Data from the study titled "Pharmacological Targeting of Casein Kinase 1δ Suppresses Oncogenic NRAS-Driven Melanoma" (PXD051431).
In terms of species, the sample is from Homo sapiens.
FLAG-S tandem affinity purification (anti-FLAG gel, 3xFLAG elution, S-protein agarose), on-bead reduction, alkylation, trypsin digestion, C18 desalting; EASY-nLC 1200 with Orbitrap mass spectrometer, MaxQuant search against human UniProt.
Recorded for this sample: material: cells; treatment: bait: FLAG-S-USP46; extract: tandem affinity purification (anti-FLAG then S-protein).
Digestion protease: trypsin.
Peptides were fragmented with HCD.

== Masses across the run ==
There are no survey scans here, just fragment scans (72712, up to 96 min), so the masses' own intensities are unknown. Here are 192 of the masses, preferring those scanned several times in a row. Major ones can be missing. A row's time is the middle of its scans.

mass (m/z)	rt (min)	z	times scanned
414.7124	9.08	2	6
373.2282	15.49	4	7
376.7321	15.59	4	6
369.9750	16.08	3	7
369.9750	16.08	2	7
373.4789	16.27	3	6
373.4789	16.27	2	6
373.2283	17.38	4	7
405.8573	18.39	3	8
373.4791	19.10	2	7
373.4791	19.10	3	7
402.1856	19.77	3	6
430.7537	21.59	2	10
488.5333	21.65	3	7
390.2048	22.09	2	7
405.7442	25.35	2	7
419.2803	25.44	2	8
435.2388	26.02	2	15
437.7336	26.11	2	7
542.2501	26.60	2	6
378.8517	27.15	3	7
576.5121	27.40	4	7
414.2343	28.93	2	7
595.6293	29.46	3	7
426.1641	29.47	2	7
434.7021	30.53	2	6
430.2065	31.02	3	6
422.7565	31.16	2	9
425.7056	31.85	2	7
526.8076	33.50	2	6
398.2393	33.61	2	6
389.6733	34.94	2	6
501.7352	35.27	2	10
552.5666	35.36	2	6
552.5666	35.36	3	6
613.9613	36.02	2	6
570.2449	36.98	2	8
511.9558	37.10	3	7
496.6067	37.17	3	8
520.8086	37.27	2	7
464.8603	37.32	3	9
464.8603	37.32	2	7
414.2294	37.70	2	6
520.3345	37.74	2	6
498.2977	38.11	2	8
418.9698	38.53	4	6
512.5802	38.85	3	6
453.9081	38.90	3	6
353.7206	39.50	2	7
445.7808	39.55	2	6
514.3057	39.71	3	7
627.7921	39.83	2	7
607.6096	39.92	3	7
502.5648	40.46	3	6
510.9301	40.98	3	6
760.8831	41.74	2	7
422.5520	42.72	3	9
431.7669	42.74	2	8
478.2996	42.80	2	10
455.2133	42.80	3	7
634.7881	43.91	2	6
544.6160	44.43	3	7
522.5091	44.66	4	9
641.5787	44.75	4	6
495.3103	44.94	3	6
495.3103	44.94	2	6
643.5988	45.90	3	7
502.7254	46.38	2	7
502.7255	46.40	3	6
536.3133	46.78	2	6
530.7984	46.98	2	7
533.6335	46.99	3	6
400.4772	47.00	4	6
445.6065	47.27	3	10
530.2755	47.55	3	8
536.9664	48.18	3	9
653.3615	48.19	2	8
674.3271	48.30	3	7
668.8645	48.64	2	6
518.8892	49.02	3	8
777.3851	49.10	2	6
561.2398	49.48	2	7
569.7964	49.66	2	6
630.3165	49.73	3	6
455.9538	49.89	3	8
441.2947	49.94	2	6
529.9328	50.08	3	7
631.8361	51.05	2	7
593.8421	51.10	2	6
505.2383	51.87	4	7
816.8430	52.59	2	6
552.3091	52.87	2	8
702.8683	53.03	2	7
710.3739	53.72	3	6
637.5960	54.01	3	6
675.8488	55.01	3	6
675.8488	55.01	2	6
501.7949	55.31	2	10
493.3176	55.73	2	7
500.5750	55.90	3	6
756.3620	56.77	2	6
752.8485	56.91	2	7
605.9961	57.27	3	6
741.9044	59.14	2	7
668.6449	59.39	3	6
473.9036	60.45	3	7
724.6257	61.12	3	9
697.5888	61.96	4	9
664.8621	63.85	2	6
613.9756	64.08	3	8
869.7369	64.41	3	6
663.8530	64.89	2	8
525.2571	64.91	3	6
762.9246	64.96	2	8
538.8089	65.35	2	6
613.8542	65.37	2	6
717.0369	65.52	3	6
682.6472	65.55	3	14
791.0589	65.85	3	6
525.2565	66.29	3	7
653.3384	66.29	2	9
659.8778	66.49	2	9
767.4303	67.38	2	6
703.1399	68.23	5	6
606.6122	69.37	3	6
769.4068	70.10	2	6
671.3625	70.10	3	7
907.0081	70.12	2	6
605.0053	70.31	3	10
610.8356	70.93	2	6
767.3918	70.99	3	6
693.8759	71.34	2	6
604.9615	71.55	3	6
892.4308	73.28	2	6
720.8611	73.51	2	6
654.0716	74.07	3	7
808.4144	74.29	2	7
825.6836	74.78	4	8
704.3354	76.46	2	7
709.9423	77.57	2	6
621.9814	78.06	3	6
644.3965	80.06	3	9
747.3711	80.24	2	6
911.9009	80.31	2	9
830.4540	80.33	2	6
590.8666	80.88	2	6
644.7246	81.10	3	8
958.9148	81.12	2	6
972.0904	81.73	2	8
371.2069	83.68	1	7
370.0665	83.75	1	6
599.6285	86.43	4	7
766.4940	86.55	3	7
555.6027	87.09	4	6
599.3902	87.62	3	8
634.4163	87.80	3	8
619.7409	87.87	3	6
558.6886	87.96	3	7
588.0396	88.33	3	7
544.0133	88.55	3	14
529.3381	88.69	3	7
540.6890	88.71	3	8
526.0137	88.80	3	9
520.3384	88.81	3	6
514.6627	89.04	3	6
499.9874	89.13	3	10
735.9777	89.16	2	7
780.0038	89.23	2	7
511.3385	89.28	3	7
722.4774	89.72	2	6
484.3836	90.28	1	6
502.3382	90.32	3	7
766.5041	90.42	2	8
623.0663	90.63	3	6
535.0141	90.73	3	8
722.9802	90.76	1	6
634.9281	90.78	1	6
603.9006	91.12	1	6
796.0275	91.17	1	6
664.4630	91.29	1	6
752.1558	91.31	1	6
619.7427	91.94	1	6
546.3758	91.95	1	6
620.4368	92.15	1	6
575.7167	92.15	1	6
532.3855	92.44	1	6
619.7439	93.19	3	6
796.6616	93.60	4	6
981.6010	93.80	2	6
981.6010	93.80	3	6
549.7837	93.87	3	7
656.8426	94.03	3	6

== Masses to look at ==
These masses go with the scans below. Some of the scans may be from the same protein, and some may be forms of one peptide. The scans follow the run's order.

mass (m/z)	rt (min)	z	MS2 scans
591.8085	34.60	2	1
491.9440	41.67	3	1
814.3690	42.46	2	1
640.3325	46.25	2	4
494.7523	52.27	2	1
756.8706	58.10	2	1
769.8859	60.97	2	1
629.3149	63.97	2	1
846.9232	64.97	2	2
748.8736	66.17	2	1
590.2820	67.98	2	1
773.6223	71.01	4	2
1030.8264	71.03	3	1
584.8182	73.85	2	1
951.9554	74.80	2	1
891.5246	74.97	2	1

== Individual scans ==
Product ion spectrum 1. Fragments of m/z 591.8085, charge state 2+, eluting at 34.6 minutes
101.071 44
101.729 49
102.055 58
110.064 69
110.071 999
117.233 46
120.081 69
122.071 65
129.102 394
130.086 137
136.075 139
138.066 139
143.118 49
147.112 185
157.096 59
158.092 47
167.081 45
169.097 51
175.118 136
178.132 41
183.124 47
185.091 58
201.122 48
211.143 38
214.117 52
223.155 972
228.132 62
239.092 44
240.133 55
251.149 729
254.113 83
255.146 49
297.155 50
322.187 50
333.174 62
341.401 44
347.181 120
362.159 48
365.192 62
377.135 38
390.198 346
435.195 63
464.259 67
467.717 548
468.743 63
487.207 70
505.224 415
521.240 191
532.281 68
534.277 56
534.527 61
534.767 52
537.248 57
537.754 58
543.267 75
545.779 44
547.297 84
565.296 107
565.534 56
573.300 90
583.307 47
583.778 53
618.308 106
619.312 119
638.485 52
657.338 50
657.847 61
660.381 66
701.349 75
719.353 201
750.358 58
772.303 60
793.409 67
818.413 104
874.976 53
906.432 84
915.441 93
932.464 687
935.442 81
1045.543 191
Rank 1: HINVTIN(deam)GGEK
P(correct): 0.99
Ion assignments:
  102.055 immonium E
  110.071 immonium H
  129.102 y1-H2O+
  130.086 y1-NH3+
  147.112 y1+
  201.122 internal VT
  214.117 internal NV
  223.155 a2+
  228.132 internal IN
  251.149 b2+
  333.174 y3+
  347.181 b3-H2O+
  365.192 b3+
  390.198 y4+
  464.259 b4+
  487.207 y5-H2O+
  505.224 y5+
  547.297 b5-H2O+
  618.308 y6+
  660.381 b6-H2O+
  701.349 y7-H2O+
  719.353 y7+
  793.409 b7+
  818.413 y8+
  915.441 y9-NH3+
  932.464 y9+
  1045.543 y10+

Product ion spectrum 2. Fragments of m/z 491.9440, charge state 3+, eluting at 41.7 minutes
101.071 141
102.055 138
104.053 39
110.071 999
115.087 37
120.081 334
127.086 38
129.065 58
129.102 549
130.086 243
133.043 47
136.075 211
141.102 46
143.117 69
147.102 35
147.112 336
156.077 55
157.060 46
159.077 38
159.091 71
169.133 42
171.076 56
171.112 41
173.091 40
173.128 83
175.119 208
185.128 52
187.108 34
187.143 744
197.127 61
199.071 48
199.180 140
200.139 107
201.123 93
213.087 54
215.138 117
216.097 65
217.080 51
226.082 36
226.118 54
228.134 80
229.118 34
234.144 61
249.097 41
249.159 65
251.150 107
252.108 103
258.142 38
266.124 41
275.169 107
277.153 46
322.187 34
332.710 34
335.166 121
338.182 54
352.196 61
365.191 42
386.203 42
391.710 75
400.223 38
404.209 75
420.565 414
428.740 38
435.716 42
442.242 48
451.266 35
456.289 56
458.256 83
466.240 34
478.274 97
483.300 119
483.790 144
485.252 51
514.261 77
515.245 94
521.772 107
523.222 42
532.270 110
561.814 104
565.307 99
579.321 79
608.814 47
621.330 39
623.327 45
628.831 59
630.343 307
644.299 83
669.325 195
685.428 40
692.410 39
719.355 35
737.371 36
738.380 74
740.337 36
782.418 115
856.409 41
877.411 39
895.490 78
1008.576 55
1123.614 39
Rank 1: TLHNLLLHQEGAK
P(correct): 0.99
Ion assignments:
  101.071 immonium Q
  102.055 immonium E
  110.071 immonium H
  129.065 internal GA
  129.102 y1-H2O+
  130.086 y1-NH3+
  147.112 y1+
  187.143 a2+
  197.127 b2-H2O+
  200.139 y2-H2O+
  201.123 y2-NH3+
  215.138 b2+
  228.134 internal NL
  251.150 internal LH
  252.108 internal HN
  258.142 y3-NH3+
  266.124 internal HQ
  275.169 y3+
  335.166 y6++
  352.196 b3+
  365.191 internal LHN
  386.203 y4-H2O+
  391.710 y7++
  404.209 y4+
  420.565 y11+++
  458.256 y12+++
  466.240 b4+
  478.274 internal LHNL
  514.261 y5-H2O+
  515.245 y5-NH3+
  532.270 y5+
  561.814 y10++
  579.321 b5+
  621.330 y11-H2O++
  628.831 b11++
  630.343 y11++
  669.325 y6+
  692.410 b6+
  782.418 y7+
  895.490 y8+
  1008.576 y9+

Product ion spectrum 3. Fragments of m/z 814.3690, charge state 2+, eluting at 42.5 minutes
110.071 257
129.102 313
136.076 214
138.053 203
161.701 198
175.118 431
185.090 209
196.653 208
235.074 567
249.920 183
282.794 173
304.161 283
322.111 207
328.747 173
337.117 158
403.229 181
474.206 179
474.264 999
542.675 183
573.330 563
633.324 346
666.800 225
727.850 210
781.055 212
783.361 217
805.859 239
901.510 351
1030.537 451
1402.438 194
Rank 1: M(ox)SSEM(ox)ETNIVAVER
P(correct): 0.99
Ion assignments:
  175.118 y1+
  235.074 b2+
  304.161 y2+
  322.111 b3+
  403.229 y3+
  474.264 y4+
  573.330 y5+
  805.859 prec-NH3++
  901.510 y8+
  1030.537 y9+

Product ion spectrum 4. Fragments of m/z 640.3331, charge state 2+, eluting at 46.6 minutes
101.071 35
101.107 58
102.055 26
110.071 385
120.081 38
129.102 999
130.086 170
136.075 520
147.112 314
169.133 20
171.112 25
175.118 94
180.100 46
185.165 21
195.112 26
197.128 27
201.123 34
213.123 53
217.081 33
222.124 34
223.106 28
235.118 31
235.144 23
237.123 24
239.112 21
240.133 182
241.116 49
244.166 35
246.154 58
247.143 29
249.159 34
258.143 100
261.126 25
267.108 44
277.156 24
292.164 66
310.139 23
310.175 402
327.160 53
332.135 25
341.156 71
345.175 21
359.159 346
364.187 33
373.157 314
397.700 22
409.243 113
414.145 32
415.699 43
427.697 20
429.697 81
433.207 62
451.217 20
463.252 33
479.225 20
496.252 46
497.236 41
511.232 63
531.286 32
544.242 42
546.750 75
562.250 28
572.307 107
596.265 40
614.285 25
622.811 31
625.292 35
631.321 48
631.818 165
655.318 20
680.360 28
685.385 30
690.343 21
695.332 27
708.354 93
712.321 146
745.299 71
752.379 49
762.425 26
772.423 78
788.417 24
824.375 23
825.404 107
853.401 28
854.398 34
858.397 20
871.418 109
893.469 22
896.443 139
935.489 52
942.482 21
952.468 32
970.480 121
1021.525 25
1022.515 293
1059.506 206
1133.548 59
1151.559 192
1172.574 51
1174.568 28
Rank 1: KESYSIYVYK
P(correct): 0.99
Ion assignments:
  101.107 a1+
  102.055 immonium E
  129.102 y1-H2O+
  130.086 y1-NH3+
  136.075 immonium Y
  147.112 y1+
  201.123 internal SI
  217.081 internal ES
  240.133 b2-H2O+
  241.116 b2-NH3+
  249.159 internal IY-CO
  258.143 b2+
  277.156 internal IY
  292.164 y2-H2O+
  310.175 y2+
  345.175 b3+
  364.187 internal YSI
  409.243 y3+
  427.697 b7-NH3++
  451.217 internal SYSI
  463.252 internal SIYV
  572.307 y4+
  631.321 prec-H2O++
  631.818 prec-NH3++
  680.360 a6+
  685.385 y5+
  690.343 b6-H2O+
  708.354 b6+
  772.423 y6+
  853.401 b7-H2O+
  854.398 b7-NH3+
  871.418 b7+
  935.489 y7+
  952.468 b8-H2O+
  970.480 b8+
  1022.515 y8+
  1133.548 b9+
  1151.559 y9+
Looks chimeric with: HEM(ox)PPHIYAISESAYR (3+), giving y1+ 175.118, b2+ 267.108, b3+ 414.145, y4+ 496.252, y5+ 625.292, y6+ 712.321, y7+ 825.404, y8+ 896.443, y9+ 1059.506

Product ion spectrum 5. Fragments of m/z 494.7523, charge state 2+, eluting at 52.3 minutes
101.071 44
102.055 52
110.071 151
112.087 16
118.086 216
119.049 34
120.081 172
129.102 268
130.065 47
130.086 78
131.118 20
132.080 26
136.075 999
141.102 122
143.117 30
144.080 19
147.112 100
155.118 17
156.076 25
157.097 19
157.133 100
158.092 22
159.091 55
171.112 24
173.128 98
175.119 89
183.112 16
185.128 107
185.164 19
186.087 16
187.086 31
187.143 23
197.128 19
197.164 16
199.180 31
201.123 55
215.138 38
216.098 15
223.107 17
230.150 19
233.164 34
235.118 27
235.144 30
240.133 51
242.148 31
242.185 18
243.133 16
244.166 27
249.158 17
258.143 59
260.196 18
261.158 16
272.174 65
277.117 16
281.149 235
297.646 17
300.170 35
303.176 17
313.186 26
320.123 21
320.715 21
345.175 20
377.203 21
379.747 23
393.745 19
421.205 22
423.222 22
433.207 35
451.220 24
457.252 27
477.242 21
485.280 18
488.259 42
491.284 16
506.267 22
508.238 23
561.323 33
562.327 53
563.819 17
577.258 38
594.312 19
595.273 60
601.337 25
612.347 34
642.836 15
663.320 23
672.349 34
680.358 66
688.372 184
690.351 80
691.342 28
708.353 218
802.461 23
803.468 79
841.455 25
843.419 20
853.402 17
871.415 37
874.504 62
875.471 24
Against scan 4, this peptide measures about 291.16 Da lighter. Shared peaks include scan 4's b2+, b3+, b6+ and b7+. Moved by the same mass: scan 4's y3+ to 118.086 (y1+ here), y4+ to 281.149 (y2+ here).
Rank 1: KESYSIYV
P(correct): 0.99
Ion assignments:
  102.055 immonium E
  118.086 y1+
  136.075 immonium Y
  230.150 a2+
  240.133 b2-H2O+
  258.143 b2+
  281.149 y2+
  345.175 b3+
  451.220 internal SYSI
  508.238 b4+
  577.258 b5-H2O+
  595.273 b5+
  680.358 a6+
  708.353 b6+
  843.419 a7+
  853.402 b7-H2O+
  871.415 b7+

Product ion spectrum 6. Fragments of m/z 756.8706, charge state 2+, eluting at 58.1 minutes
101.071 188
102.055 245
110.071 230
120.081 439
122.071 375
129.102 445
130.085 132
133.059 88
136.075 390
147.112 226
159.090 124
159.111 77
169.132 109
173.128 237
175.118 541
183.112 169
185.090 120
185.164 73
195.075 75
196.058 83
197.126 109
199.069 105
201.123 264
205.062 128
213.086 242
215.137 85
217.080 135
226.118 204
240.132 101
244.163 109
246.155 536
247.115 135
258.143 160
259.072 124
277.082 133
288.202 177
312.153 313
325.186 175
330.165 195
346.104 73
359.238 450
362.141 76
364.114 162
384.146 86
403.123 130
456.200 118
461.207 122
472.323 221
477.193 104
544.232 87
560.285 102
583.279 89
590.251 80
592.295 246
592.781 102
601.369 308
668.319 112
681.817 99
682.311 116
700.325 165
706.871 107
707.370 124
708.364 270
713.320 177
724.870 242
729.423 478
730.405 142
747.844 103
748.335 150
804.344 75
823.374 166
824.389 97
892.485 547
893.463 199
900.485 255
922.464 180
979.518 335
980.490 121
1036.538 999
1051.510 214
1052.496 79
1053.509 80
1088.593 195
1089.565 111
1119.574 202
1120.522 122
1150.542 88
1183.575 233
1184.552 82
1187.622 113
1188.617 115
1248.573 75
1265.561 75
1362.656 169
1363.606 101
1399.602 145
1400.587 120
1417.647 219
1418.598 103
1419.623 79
Rank 1: ISEM(ox)GSYQELLAR
P(correct): 0.99
Ion assignments:
  101.071 immonium Q
  102.055 immonium E
  136.075 immonium Y
  173.128 a2+
  175.118 y1+
  183.112 b2-H2O+
  201.123 b2+
  246.155 y2+
  312.153 b3-H2O+
  330.165 b3+
  346.104 internal SEM(ox)-H2O
  359.238 y3+
  364.114 internal SEM(ox)
  472.323 y4+
  592.295 y10++
  601.369 y5+
  700.325 y12++
  724.870 prec-CH4SO++
  729.423 y6+
  892.485 y7+
  979.518 y8+
  1036.538 y9+
  1119.574 y10-CH4SO+
  1183.575 y10+

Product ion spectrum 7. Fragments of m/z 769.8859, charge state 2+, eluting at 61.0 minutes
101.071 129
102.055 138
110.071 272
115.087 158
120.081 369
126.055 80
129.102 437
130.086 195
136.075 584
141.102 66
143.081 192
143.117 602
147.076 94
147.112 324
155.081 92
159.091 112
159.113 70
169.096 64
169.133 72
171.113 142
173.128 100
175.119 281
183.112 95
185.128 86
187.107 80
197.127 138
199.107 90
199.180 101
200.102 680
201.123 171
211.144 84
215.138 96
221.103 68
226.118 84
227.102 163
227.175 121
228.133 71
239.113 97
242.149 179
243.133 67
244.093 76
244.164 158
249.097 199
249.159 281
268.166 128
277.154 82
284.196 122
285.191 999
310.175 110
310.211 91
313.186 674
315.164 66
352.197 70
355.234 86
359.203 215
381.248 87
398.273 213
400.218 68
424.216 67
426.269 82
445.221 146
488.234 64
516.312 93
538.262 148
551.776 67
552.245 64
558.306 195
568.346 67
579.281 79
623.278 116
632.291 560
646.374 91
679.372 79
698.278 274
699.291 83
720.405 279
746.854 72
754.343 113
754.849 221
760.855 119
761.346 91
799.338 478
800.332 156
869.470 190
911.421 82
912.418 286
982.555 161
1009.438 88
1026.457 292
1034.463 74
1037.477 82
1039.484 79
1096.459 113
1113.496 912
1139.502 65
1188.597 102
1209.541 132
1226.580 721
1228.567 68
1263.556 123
Rank 1: AAGILSNLTC(cam)NNYK
P(correct): 0.99
Ion assignments:
  115.087 a2+
  129.102 y1-H2O+
  130.086 y1-NH3+
  136.075 immonium Y
  143.081 b2+
  147.112 y1+
  200.102 b3+
  242.149 internal AGI
  284.196 internal GIL
  285.191 a4+
  310.175 y2+
  313.186 b4+
  315.164 internal LSN
  355.234 internal AGIL
  398.273 a5+
  424.216 y3+
  426.269 b5+
  538.262 y4+
  799.338 y6+
  912.418 y7+
  1009.438 y8-NH3+
  1026.457 y8+
  1096.459 y9-NH3+
  1113.496 y9+
  1209.541 y10-NH3+
  1226.580 y10+

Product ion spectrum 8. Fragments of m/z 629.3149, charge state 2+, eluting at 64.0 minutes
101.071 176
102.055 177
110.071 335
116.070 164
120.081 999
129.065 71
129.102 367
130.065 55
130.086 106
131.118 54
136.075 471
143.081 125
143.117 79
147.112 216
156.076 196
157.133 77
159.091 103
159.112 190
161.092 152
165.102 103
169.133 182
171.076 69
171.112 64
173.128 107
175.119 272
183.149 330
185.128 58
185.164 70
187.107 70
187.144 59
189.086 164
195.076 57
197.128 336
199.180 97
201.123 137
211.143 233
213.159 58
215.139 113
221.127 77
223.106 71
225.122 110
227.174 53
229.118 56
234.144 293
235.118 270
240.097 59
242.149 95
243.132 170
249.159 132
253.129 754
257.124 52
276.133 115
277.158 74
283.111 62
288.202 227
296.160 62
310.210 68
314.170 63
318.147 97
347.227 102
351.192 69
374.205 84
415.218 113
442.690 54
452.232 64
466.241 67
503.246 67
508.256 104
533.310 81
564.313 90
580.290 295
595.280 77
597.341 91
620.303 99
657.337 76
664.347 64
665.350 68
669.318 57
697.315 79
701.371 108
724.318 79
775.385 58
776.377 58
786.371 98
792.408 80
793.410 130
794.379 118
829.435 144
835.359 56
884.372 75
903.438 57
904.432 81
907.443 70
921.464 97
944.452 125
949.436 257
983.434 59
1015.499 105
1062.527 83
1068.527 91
Rank 1: (fo)-ITADGAHFELR
P(correct): 0.75
Close rivals: IT(fo)ADGAHFELR (0.10)
Ion assignments (best match):
  102.055 immonium E
  110.071 immonium H
  120.081 immonium F
  175.119 y1+
  215.139 a2+
  225.122 b2-H2O+
  243.132 b2+
  288.202 y2+
  296.160 b3-H2O+
  314.170 b3+
  351.192 y5++
  415.218 y7++
  508.256 y9++
  564.313 y4+
  620.303 prec-H2O++
  701.371 y5+
  829.435 y7+
  944.452 y8+
  1015.499 y9+

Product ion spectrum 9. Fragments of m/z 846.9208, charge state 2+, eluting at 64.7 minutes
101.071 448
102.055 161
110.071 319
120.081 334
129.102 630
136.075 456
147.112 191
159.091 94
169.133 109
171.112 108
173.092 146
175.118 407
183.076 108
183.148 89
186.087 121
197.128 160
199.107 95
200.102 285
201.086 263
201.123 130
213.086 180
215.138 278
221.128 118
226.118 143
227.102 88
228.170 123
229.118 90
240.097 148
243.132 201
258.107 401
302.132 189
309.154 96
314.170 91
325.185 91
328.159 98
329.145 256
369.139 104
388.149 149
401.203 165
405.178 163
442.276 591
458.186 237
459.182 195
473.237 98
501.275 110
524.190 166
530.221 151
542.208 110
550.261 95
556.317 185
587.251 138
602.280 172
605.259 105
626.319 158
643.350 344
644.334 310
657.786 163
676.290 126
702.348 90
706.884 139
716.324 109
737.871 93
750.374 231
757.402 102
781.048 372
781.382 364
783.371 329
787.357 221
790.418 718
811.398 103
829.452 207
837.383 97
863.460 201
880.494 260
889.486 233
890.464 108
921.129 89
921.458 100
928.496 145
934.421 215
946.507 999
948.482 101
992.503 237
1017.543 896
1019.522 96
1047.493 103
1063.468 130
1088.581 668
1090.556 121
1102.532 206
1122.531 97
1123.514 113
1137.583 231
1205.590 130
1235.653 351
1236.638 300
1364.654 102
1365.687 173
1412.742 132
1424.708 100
Rank 1: AQQ(deam)EFAAGVFSNPAVR
P(correct): 0.55
Close rivals: AQ(deam)QEFAAGVFSNPAVR (0.40)
Ion assignments (best match):
  101.071 immonium Q
  102.055 immonium E
  120.081 immonium F
  175.118 y1+
  183.076 b2-NH3+
  200.102 b2+
  329.145 b3+
  442.276 y4+
  458.186 b4+
  556.317 y5+
  605.259 b5+
  626.319 y6-NH3+
  643.350 y6+
  676.290 b6+
  790.418 y7+
  811.398 y15++
  889.486 y8+
  928.496 y9-H2O+
  946.507 y9+
  1017.543 y10+
  1088.581 y11+
  1235.653 y12+

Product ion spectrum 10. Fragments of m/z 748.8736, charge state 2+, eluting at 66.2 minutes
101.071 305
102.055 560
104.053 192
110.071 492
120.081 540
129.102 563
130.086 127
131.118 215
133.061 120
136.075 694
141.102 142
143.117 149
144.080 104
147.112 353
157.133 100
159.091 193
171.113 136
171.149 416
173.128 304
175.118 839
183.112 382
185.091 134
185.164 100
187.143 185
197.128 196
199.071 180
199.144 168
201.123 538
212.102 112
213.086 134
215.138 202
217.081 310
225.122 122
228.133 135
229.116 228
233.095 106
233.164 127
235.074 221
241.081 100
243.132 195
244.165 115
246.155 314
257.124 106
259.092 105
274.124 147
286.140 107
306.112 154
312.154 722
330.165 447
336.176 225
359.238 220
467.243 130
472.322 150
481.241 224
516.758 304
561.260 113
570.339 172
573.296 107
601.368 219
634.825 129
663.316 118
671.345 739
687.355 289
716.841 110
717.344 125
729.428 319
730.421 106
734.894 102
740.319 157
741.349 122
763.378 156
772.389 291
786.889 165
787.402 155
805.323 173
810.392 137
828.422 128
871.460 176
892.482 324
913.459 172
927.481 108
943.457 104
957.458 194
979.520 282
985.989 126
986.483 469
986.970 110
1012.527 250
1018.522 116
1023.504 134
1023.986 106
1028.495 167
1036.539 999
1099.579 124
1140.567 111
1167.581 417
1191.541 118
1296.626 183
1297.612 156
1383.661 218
Against scan 6, this peptide measures about 15.99 Da lighter. Recurring here: that scan's y2+, y3+, y4+, y5+, y6+, y7+, y8+ and y9+. Shifted by that mass: scan 6's y10+ to 1167.581.
Rank 1: ISEMGSYQELLAR
P(correct): 0.99
Ion assignments:
  101.071 immonium Q
  102.055 immonium E
  104.053 immonium M
  136.075 immonium Y
  173.128 a2+
  175.118 y1+
  183.112 b2-H2O+
  201.123 b2+
  246.155 y2+
  312.154 b3-H2O+
  330.165 b3+
  359.238 y3+
  472.322 y4+
  601.368 y5+
  729.428 y6+
  892.482 y7+
  979.520 y8+
  1018.522 y9-H2O+
  1036.539 y9+
  1167.581 y10+
  1296.626 y11+
  1383.661 y12+

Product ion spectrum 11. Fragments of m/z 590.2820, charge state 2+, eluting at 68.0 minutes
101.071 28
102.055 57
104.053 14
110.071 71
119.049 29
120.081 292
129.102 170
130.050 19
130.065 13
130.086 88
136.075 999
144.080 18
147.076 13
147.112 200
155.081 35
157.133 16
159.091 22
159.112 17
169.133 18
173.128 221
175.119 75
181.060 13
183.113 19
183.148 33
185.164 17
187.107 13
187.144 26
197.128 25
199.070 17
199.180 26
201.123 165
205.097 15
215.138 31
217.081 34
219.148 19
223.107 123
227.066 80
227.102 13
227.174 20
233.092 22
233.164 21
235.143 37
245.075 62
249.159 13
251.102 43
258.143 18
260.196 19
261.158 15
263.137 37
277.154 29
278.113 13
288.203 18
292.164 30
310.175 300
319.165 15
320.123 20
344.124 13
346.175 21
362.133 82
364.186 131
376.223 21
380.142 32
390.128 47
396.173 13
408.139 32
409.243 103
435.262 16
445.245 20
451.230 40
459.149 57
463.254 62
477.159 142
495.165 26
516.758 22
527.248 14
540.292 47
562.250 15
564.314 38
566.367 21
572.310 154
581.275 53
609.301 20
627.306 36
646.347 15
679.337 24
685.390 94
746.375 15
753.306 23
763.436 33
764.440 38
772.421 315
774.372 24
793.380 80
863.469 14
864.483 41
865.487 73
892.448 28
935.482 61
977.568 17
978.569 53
Against scan 4, the neutral mass is about 100.10 Da lighter. Shared peaks include that scan's y1+, y2+, y3+, y4+, y5+, y6+ and y7+. Shifted by that mass: scan 4's b3+ to 245.075 (b2+ here).
Rank 1: (fo)-ESYSIYVYK
P(correct): 0.80
Close rivals: ES(fo)YSIYVYK (0.05)
Ion assignments (best match):
  102.055 immonium E
  129.102 y1-H2O+
  130.050 a1+
  130.086 y1-NH3+
  136.075 immonium Y
  147.112 y1+
  173.128 internal SI-CO
  183.113 internal SI-H2O
  201.123 internal SI
  217.081 a2+
  223.107 internal SY-CO
  227.066 b2-H2O+
  233.092 internal SY-H2O
  235.143 internal YV-CO
  245.075 b2+
  249.159 internal IY-CO
  251.102 internal SY
  263.137 internal YV
  277.154 internal IY
  292.164 y2-H2O+
  310.175 y2+
  346.175 internal YSI-H2O
  364.186 internal YSI
  376.223 internal IYV
  380.142 a3+
  390.128 b3-H2O+
  408.139 b3+
  409.243 y3+
  463.254 internal SIYV
  477.159 b4-H2O+
  495.165 b4+
  527.248 internal YSIY
  572.310 y4+
  581.275 prec-H2O++
  685.390 y5+
  753.306 b6-H2O+
  772.421 y6+
  935.482 y7+

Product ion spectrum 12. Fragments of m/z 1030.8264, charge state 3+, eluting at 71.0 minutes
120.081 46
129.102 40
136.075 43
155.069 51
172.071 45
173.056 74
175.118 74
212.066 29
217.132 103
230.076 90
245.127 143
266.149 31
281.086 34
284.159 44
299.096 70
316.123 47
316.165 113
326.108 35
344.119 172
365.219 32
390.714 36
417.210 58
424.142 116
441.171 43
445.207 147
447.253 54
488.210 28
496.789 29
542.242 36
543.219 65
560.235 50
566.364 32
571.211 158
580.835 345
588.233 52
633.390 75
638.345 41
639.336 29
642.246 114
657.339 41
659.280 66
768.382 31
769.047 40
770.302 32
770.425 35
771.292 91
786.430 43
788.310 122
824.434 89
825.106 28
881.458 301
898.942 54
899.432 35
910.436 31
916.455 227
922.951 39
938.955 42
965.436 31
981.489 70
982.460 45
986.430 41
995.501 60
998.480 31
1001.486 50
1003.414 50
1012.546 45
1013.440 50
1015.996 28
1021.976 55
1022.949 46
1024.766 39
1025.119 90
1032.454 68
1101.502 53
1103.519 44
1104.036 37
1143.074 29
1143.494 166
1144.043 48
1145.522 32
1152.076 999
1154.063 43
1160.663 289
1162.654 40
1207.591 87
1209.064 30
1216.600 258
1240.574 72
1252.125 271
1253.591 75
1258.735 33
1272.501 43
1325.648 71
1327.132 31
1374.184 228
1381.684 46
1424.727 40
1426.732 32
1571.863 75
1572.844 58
Rank 1: DGGNPFAEPSELDNPFQDPAVIQHRPSR
P(correct): 0.99
Ion assignments:
  120.081 immonium F
  172.071 internal GN
  173.056 b2+
  175.118 y1+
  212.066 b3-H2O+
  230.076 b3+
  245.127 y2-NH3+
  316.123 a4+
  316.165 internal PFA
  326.108 b4-H2O+
  344.119 b4+
  390.714 y6++
  424.142 b5-NH3+
  441.171 b5+
  445.207 internal PFAE
  447.253 y7++
  488.210 internal PFQD
  496.789 y8++
  542.242 internal PSELD
  571.211 b6-NH3+
  580.835 y10++
  588.233 b6+
  638.345 y11++
  642.246 b7-NH3+
  659.280 b7+
  770.302 b8-H2O+
  771.292 b8-NH3+
  788.310 b8+
  824.434 y14++
  881.458 y15++
  995.501 y17++
  1143.074 y20-H2O++
  1152.076 y20++
  1160.663 y10+
  1207.591 y21-H2O++
  1216.600 y21++
  1252.125 y22++
  1325.648 y23++
  1374.184 y24++

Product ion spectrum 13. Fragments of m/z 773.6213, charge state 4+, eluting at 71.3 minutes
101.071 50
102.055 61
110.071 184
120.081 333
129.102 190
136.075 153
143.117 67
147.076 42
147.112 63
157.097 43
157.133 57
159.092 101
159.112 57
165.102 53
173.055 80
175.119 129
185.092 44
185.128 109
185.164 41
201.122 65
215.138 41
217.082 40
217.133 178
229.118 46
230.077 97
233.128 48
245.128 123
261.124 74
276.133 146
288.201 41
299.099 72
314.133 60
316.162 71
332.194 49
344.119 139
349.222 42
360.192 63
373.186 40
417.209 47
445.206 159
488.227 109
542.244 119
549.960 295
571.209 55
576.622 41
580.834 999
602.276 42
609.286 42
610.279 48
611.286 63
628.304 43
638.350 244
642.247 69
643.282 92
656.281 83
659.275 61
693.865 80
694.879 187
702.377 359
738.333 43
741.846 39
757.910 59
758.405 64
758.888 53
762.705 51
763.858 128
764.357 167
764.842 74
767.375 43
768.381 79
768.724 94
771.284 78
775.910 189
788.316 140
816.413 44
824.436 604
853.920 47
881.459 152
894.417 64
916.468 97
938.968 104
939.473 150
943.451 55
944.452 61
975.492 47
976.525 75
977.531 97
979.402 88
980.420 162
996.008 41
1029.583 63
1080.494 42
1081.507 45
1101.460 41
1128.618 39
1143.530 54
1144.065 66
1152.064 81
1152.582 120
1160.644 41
Rank 1: DGGNPFAEPSELDNPFQDPAVIQHRPSR at M+1
P(correct): 0.65
Close rivals: DGGNPFAEPSELDN(deam)PFQDPAVIQHRPSR (0.10)
Ion assignments (best match):
  101.071 immonium Q
  102.055 immonium E
  110.071 immonium H
  120.081 immonium F
  157.097 internal PS-CO
  173.055 b2+
  175.119 y1+
  185.092 internal PS
  201.122 internal LD-CO
  217.082 internal SE
  229.118 internal LD
  230.077 b3+
  245.128 y2-NH3+
  276.133 internal FQ
  314.133 internal EPS
  316.162 internal PFA
  344.119 b4+
  373.186 internal PFQ
  445.206 internal PFAE
  542.244 internal PSELD
  549.960 y14+++
  571.209 b6-NH3+
  580.834 y10++
  638.350 y11++
  642.247 b7-NH3+
  659.275 b7+
  693.865 y12-NH3++
  702.377 y12++
  768.381 y20+++
  771.284 b8-NH3+
  775.910 y13++
  788.316 b8+
  824.436 y14++
  881.459 y15++
  938.968 y16++
  939.473 y16++ M+1
  1152.064 y20++

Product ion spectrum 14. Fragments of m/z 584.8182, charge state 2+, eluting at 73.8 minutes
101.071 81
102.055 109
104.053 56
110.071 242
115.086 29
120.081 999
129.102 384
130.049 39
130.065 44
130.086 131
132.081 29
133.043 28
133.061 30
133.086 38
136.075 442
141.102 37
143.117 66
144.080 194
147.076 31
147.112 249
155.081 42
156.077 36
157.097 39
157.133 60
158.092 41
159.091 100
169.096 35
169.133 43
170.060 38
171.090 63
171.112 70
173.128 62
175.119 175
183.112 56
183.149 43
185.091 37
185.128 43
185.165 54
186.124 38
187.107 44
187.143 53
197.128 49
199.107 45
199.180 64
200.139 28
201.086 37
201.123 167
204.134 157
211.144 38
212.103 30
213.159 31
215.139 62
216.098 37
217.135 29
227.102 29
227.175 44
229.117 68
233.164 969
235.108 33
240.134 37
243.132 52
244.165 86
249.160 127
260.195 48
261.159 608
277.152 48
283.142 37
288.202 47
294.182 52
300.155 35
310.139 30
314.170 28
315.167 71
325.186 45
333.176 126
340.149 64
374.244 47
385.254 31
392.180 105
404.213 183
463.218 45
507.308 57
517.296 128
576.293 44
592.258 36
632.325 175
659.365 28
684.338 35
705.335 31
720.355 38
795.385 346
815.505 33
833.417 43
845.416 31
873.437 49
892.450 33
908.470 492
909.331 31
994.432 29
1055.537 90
Rank 1: LFLYDIAEGK
P(correct): 0.99
Ion assignments:
  102.055 immonium E
  120.081 immonium F
  129.102 y1-H2O+
  130.086 y1-NH3+
  136.075 immonium Y
  147.112 y1+
  157.133 internal IA-CO
  185.128 internal IA
  186.124 y2-H2O+
  187.107 y2-NH3+
  201.086 internal AE
  201.123 internal DI-CO
  204.134 y2+
  229.117 internal DI
  233.164 a2+
  249.160 internal LY-CO
  261.159 b2+
  277.152 internal LY
  300.155 internal DIA
  314.170 internal IAE
  315.167 y3-H2O+
  333.176 y3+
  374.244 b3+
  392.180 internal LYD
  404.213 y4+
  463.218 internal YDIA
  517.296 y5+
  632.325 y6+
  795.385 y7+
  908.470 y8+
  1055.537 y9+

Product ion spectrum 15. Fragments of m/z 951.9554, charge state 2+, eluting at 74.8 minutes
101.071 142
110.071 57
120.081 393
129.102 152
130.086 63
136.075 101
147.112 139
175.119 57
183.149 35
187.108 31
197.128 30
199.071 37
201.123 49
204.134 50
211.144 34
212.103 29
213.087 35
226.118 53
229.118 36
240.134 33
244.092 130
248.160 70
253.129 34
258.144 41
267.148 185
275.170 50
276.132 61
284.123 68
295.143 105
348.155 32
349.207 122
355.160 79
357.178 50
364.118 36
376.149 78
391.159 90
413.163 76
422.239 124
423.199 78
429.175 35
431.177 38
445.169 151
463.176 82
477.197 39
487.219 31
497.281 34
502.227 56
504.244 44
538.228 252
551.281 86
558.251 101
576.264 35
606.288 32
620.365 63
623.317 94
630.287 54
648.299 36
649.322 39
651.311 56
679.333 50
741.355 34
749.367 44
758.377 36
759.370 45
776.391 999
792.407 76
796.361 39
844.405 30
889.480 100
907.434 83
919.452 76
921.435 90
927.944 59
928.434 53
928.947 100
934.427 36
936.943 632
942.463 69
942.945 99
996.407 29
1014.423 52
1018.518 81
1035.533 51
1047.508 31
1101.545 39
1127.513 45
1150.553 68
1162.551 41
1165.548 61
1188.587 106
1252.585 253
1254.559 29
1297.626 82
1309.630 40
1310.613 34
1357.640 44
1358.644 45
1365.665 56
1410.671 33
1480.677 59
Rank 1: FFQDISM(ox)EIPQEFQK
P(correct): 0.99
Ion assignments:
  101.071 immonium Q
  120.081 immonium F
  129.102 y1-H2O+
  130.086 y1-NH3+
  147.112 y1+
  183.149 internal IP-CO
  201.123 internal IS
  211.144 internal IP
  226.118 internal PQ
  229.118 internal DI
  244.092 internal QD
  258.144 y2-NH3+
  267.148 a2+
  275.170 y2+
  276.132 internal FQ
  295.143 b2+
  348.155 internal ISM(ox)
  355.160 internal PQE
  357.178 internal QDI
  364.118 internal SM(ox)E
  391.159 internal FQD
  422.239 y3+
  423.199 b3+
  477.197 internal ISM(ox)E
  487.219 internal M(ox)EIP
  502.227 internal PQEF
  504.244 internal FQDI
  538.228 b4+
  551.281 y4+
  623.317 a5+
  630.287 internal PQEFQ
  651.311 b5+
  679.333 y5+
  758.377 y6-H2O+
  759.370 y6-NH3+
  776.391 y6+
  796.361 y13-NH3++
  889.480 y7+
  942.945 prec-H2O++
  996.407 b8-H2O+
  1014.423 b8+
  1018.518 y8+
  1127.513 b9+
  1165.548 y9+
  1188.587 y10-CH4SO+
  1252.585 y10+
  1365.665 y11+
  1480.677 y12+

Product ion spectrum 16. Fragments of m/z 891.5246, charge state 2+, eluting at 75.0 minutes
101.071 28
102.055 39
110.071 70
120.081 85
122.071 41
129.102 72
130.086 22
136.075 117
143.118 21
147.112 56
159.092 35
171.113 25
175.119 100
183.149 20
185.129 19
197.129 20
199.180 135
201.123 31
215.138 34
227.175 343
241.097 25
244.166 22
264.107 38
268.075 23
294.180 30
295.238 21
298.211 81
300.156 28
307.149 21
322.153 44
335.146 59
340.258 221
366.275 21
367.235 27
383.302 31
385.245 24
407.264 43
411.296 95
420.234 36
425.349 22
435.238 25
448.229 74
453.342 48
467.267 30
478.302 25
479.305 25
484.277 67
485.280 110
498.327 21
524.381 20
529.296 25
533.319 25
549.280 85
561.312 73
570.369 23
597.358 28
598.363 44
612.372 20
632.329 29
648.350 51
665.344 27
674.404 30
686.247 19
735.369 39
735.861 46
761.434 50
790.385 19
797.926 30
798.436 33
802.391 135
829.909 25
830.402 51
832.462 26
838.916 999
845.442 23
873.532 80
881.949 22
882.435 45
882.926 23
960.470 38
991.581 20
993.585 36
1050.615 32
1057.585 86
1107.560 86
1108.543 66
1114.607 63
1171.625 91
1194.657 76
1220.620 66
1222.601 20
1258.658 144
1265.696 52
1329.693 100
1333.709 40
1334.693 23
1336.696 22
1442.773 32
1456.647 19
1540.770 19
Rank 1: LIILASGGPQALVNIM(ox)R
P(correct): 0.99
Ion assignments:
  101.071 immonium Q
  175.119 y1+
  199.180 a2+
  227.175 b2+
  298.211 internal ILA
  322.153 y2+
  340.258 b3+
  385.245 internal ILAS
  411.296 internal IILA
  425.349 a4+
  435.238 y3+
  453.342 b4+
  485.280 y4-CH4SO+
  524.381 b5+
  529.296 y9++
  549.280 y4+
  648.350 y5+
  665.344 y13++
  761.434 y6+
  832.462 y7+
  993.585 y9-CH4SO+
  1057.585 y9+
  1114.607 y10+
  1171.625 y11+
  1194.657 y12-CH4SO+
  1258.658 y12+
  1265.696 y13-CH4SO+
  1329.693 y13+
  1442.773 y14+

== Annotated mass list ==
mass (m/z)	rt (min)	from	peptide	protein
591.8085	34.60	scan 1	HINVTIN(deam)GGEK	ABCC1
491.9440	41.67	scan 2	TLHNLLLHQEGAK	CTNNB1
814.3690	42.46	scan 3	M(ox)SSEM(ox)ETNIVAVER	ABCC1
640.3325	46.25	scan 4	KESYSIYVYK	H2BC11 (or a close relative)
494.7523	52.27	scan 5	KESYSIYV	H2BC11 (or a close relative)
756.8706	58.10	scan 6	ISEM(ox)GSYQELLAR	ABCC1
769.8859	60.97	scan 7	AAGILSNLTC(cam)NNYK	CTNNB1
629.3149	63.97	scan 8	(fo)-ITADGAHFELR (site uncertain)	CHERP
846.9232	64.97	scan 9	AQQ(deam)EFAAGVFSNPAVR (site uncertain)	SCAMP3
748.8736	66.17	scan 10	ISEMGSYQELLAR	ABCC1
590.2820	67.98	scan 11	(fo)-ESYSIYVYK (site uncertain)	H2BC11 (or a close relative)
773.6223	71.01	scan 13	DGGNPFAEPSELDNPFQDPAVIQHRPSR at M+1 (uncertain)	SCAMP3, if the peptide is right
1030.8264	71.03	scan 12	DGGNPFAEPSELDNPFQDPAVIQHRPSR	SCAMP3
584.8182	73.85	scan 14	LFLYDIAEGK	CDC42BPA
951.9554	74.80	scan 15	FFQDISM(ox)EIPQEFQK	SCAMP3
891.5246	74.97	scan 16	LIILASGGPQALVNIM(ox)R	CTNNB1

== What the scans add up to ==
- Scans 1, 3, 6 and 10: 3 peptides of Multidrug resistance-associated protein 1 (ABCC1, P33527). These scans cover residues 846-858, 1250-1263 and 1312-1322 of its 1531 residues.
- Scans 2, 7 and 16: 3 peptides of Catenin beta-1 (CTNNB1, P35222). These scans cover residues 258-270, 313-329 and 420-433 of its 781 residues.
- Scans 4, 5 and 11: 3 peptides of Histone H2B type 1-J (H2BC11, P06899). These scans cover residues 35-44 of its 126 residues. Each could also come from a close relative.
- Scans 9, 12 and 15: 3 peptides of Secretory carrier-associated membrane protein 3 (SCAMP3, O14828). These scans cover residues 6-33, 148-162 and 314-329 of its 347 residues. Scan 13 may belong here too.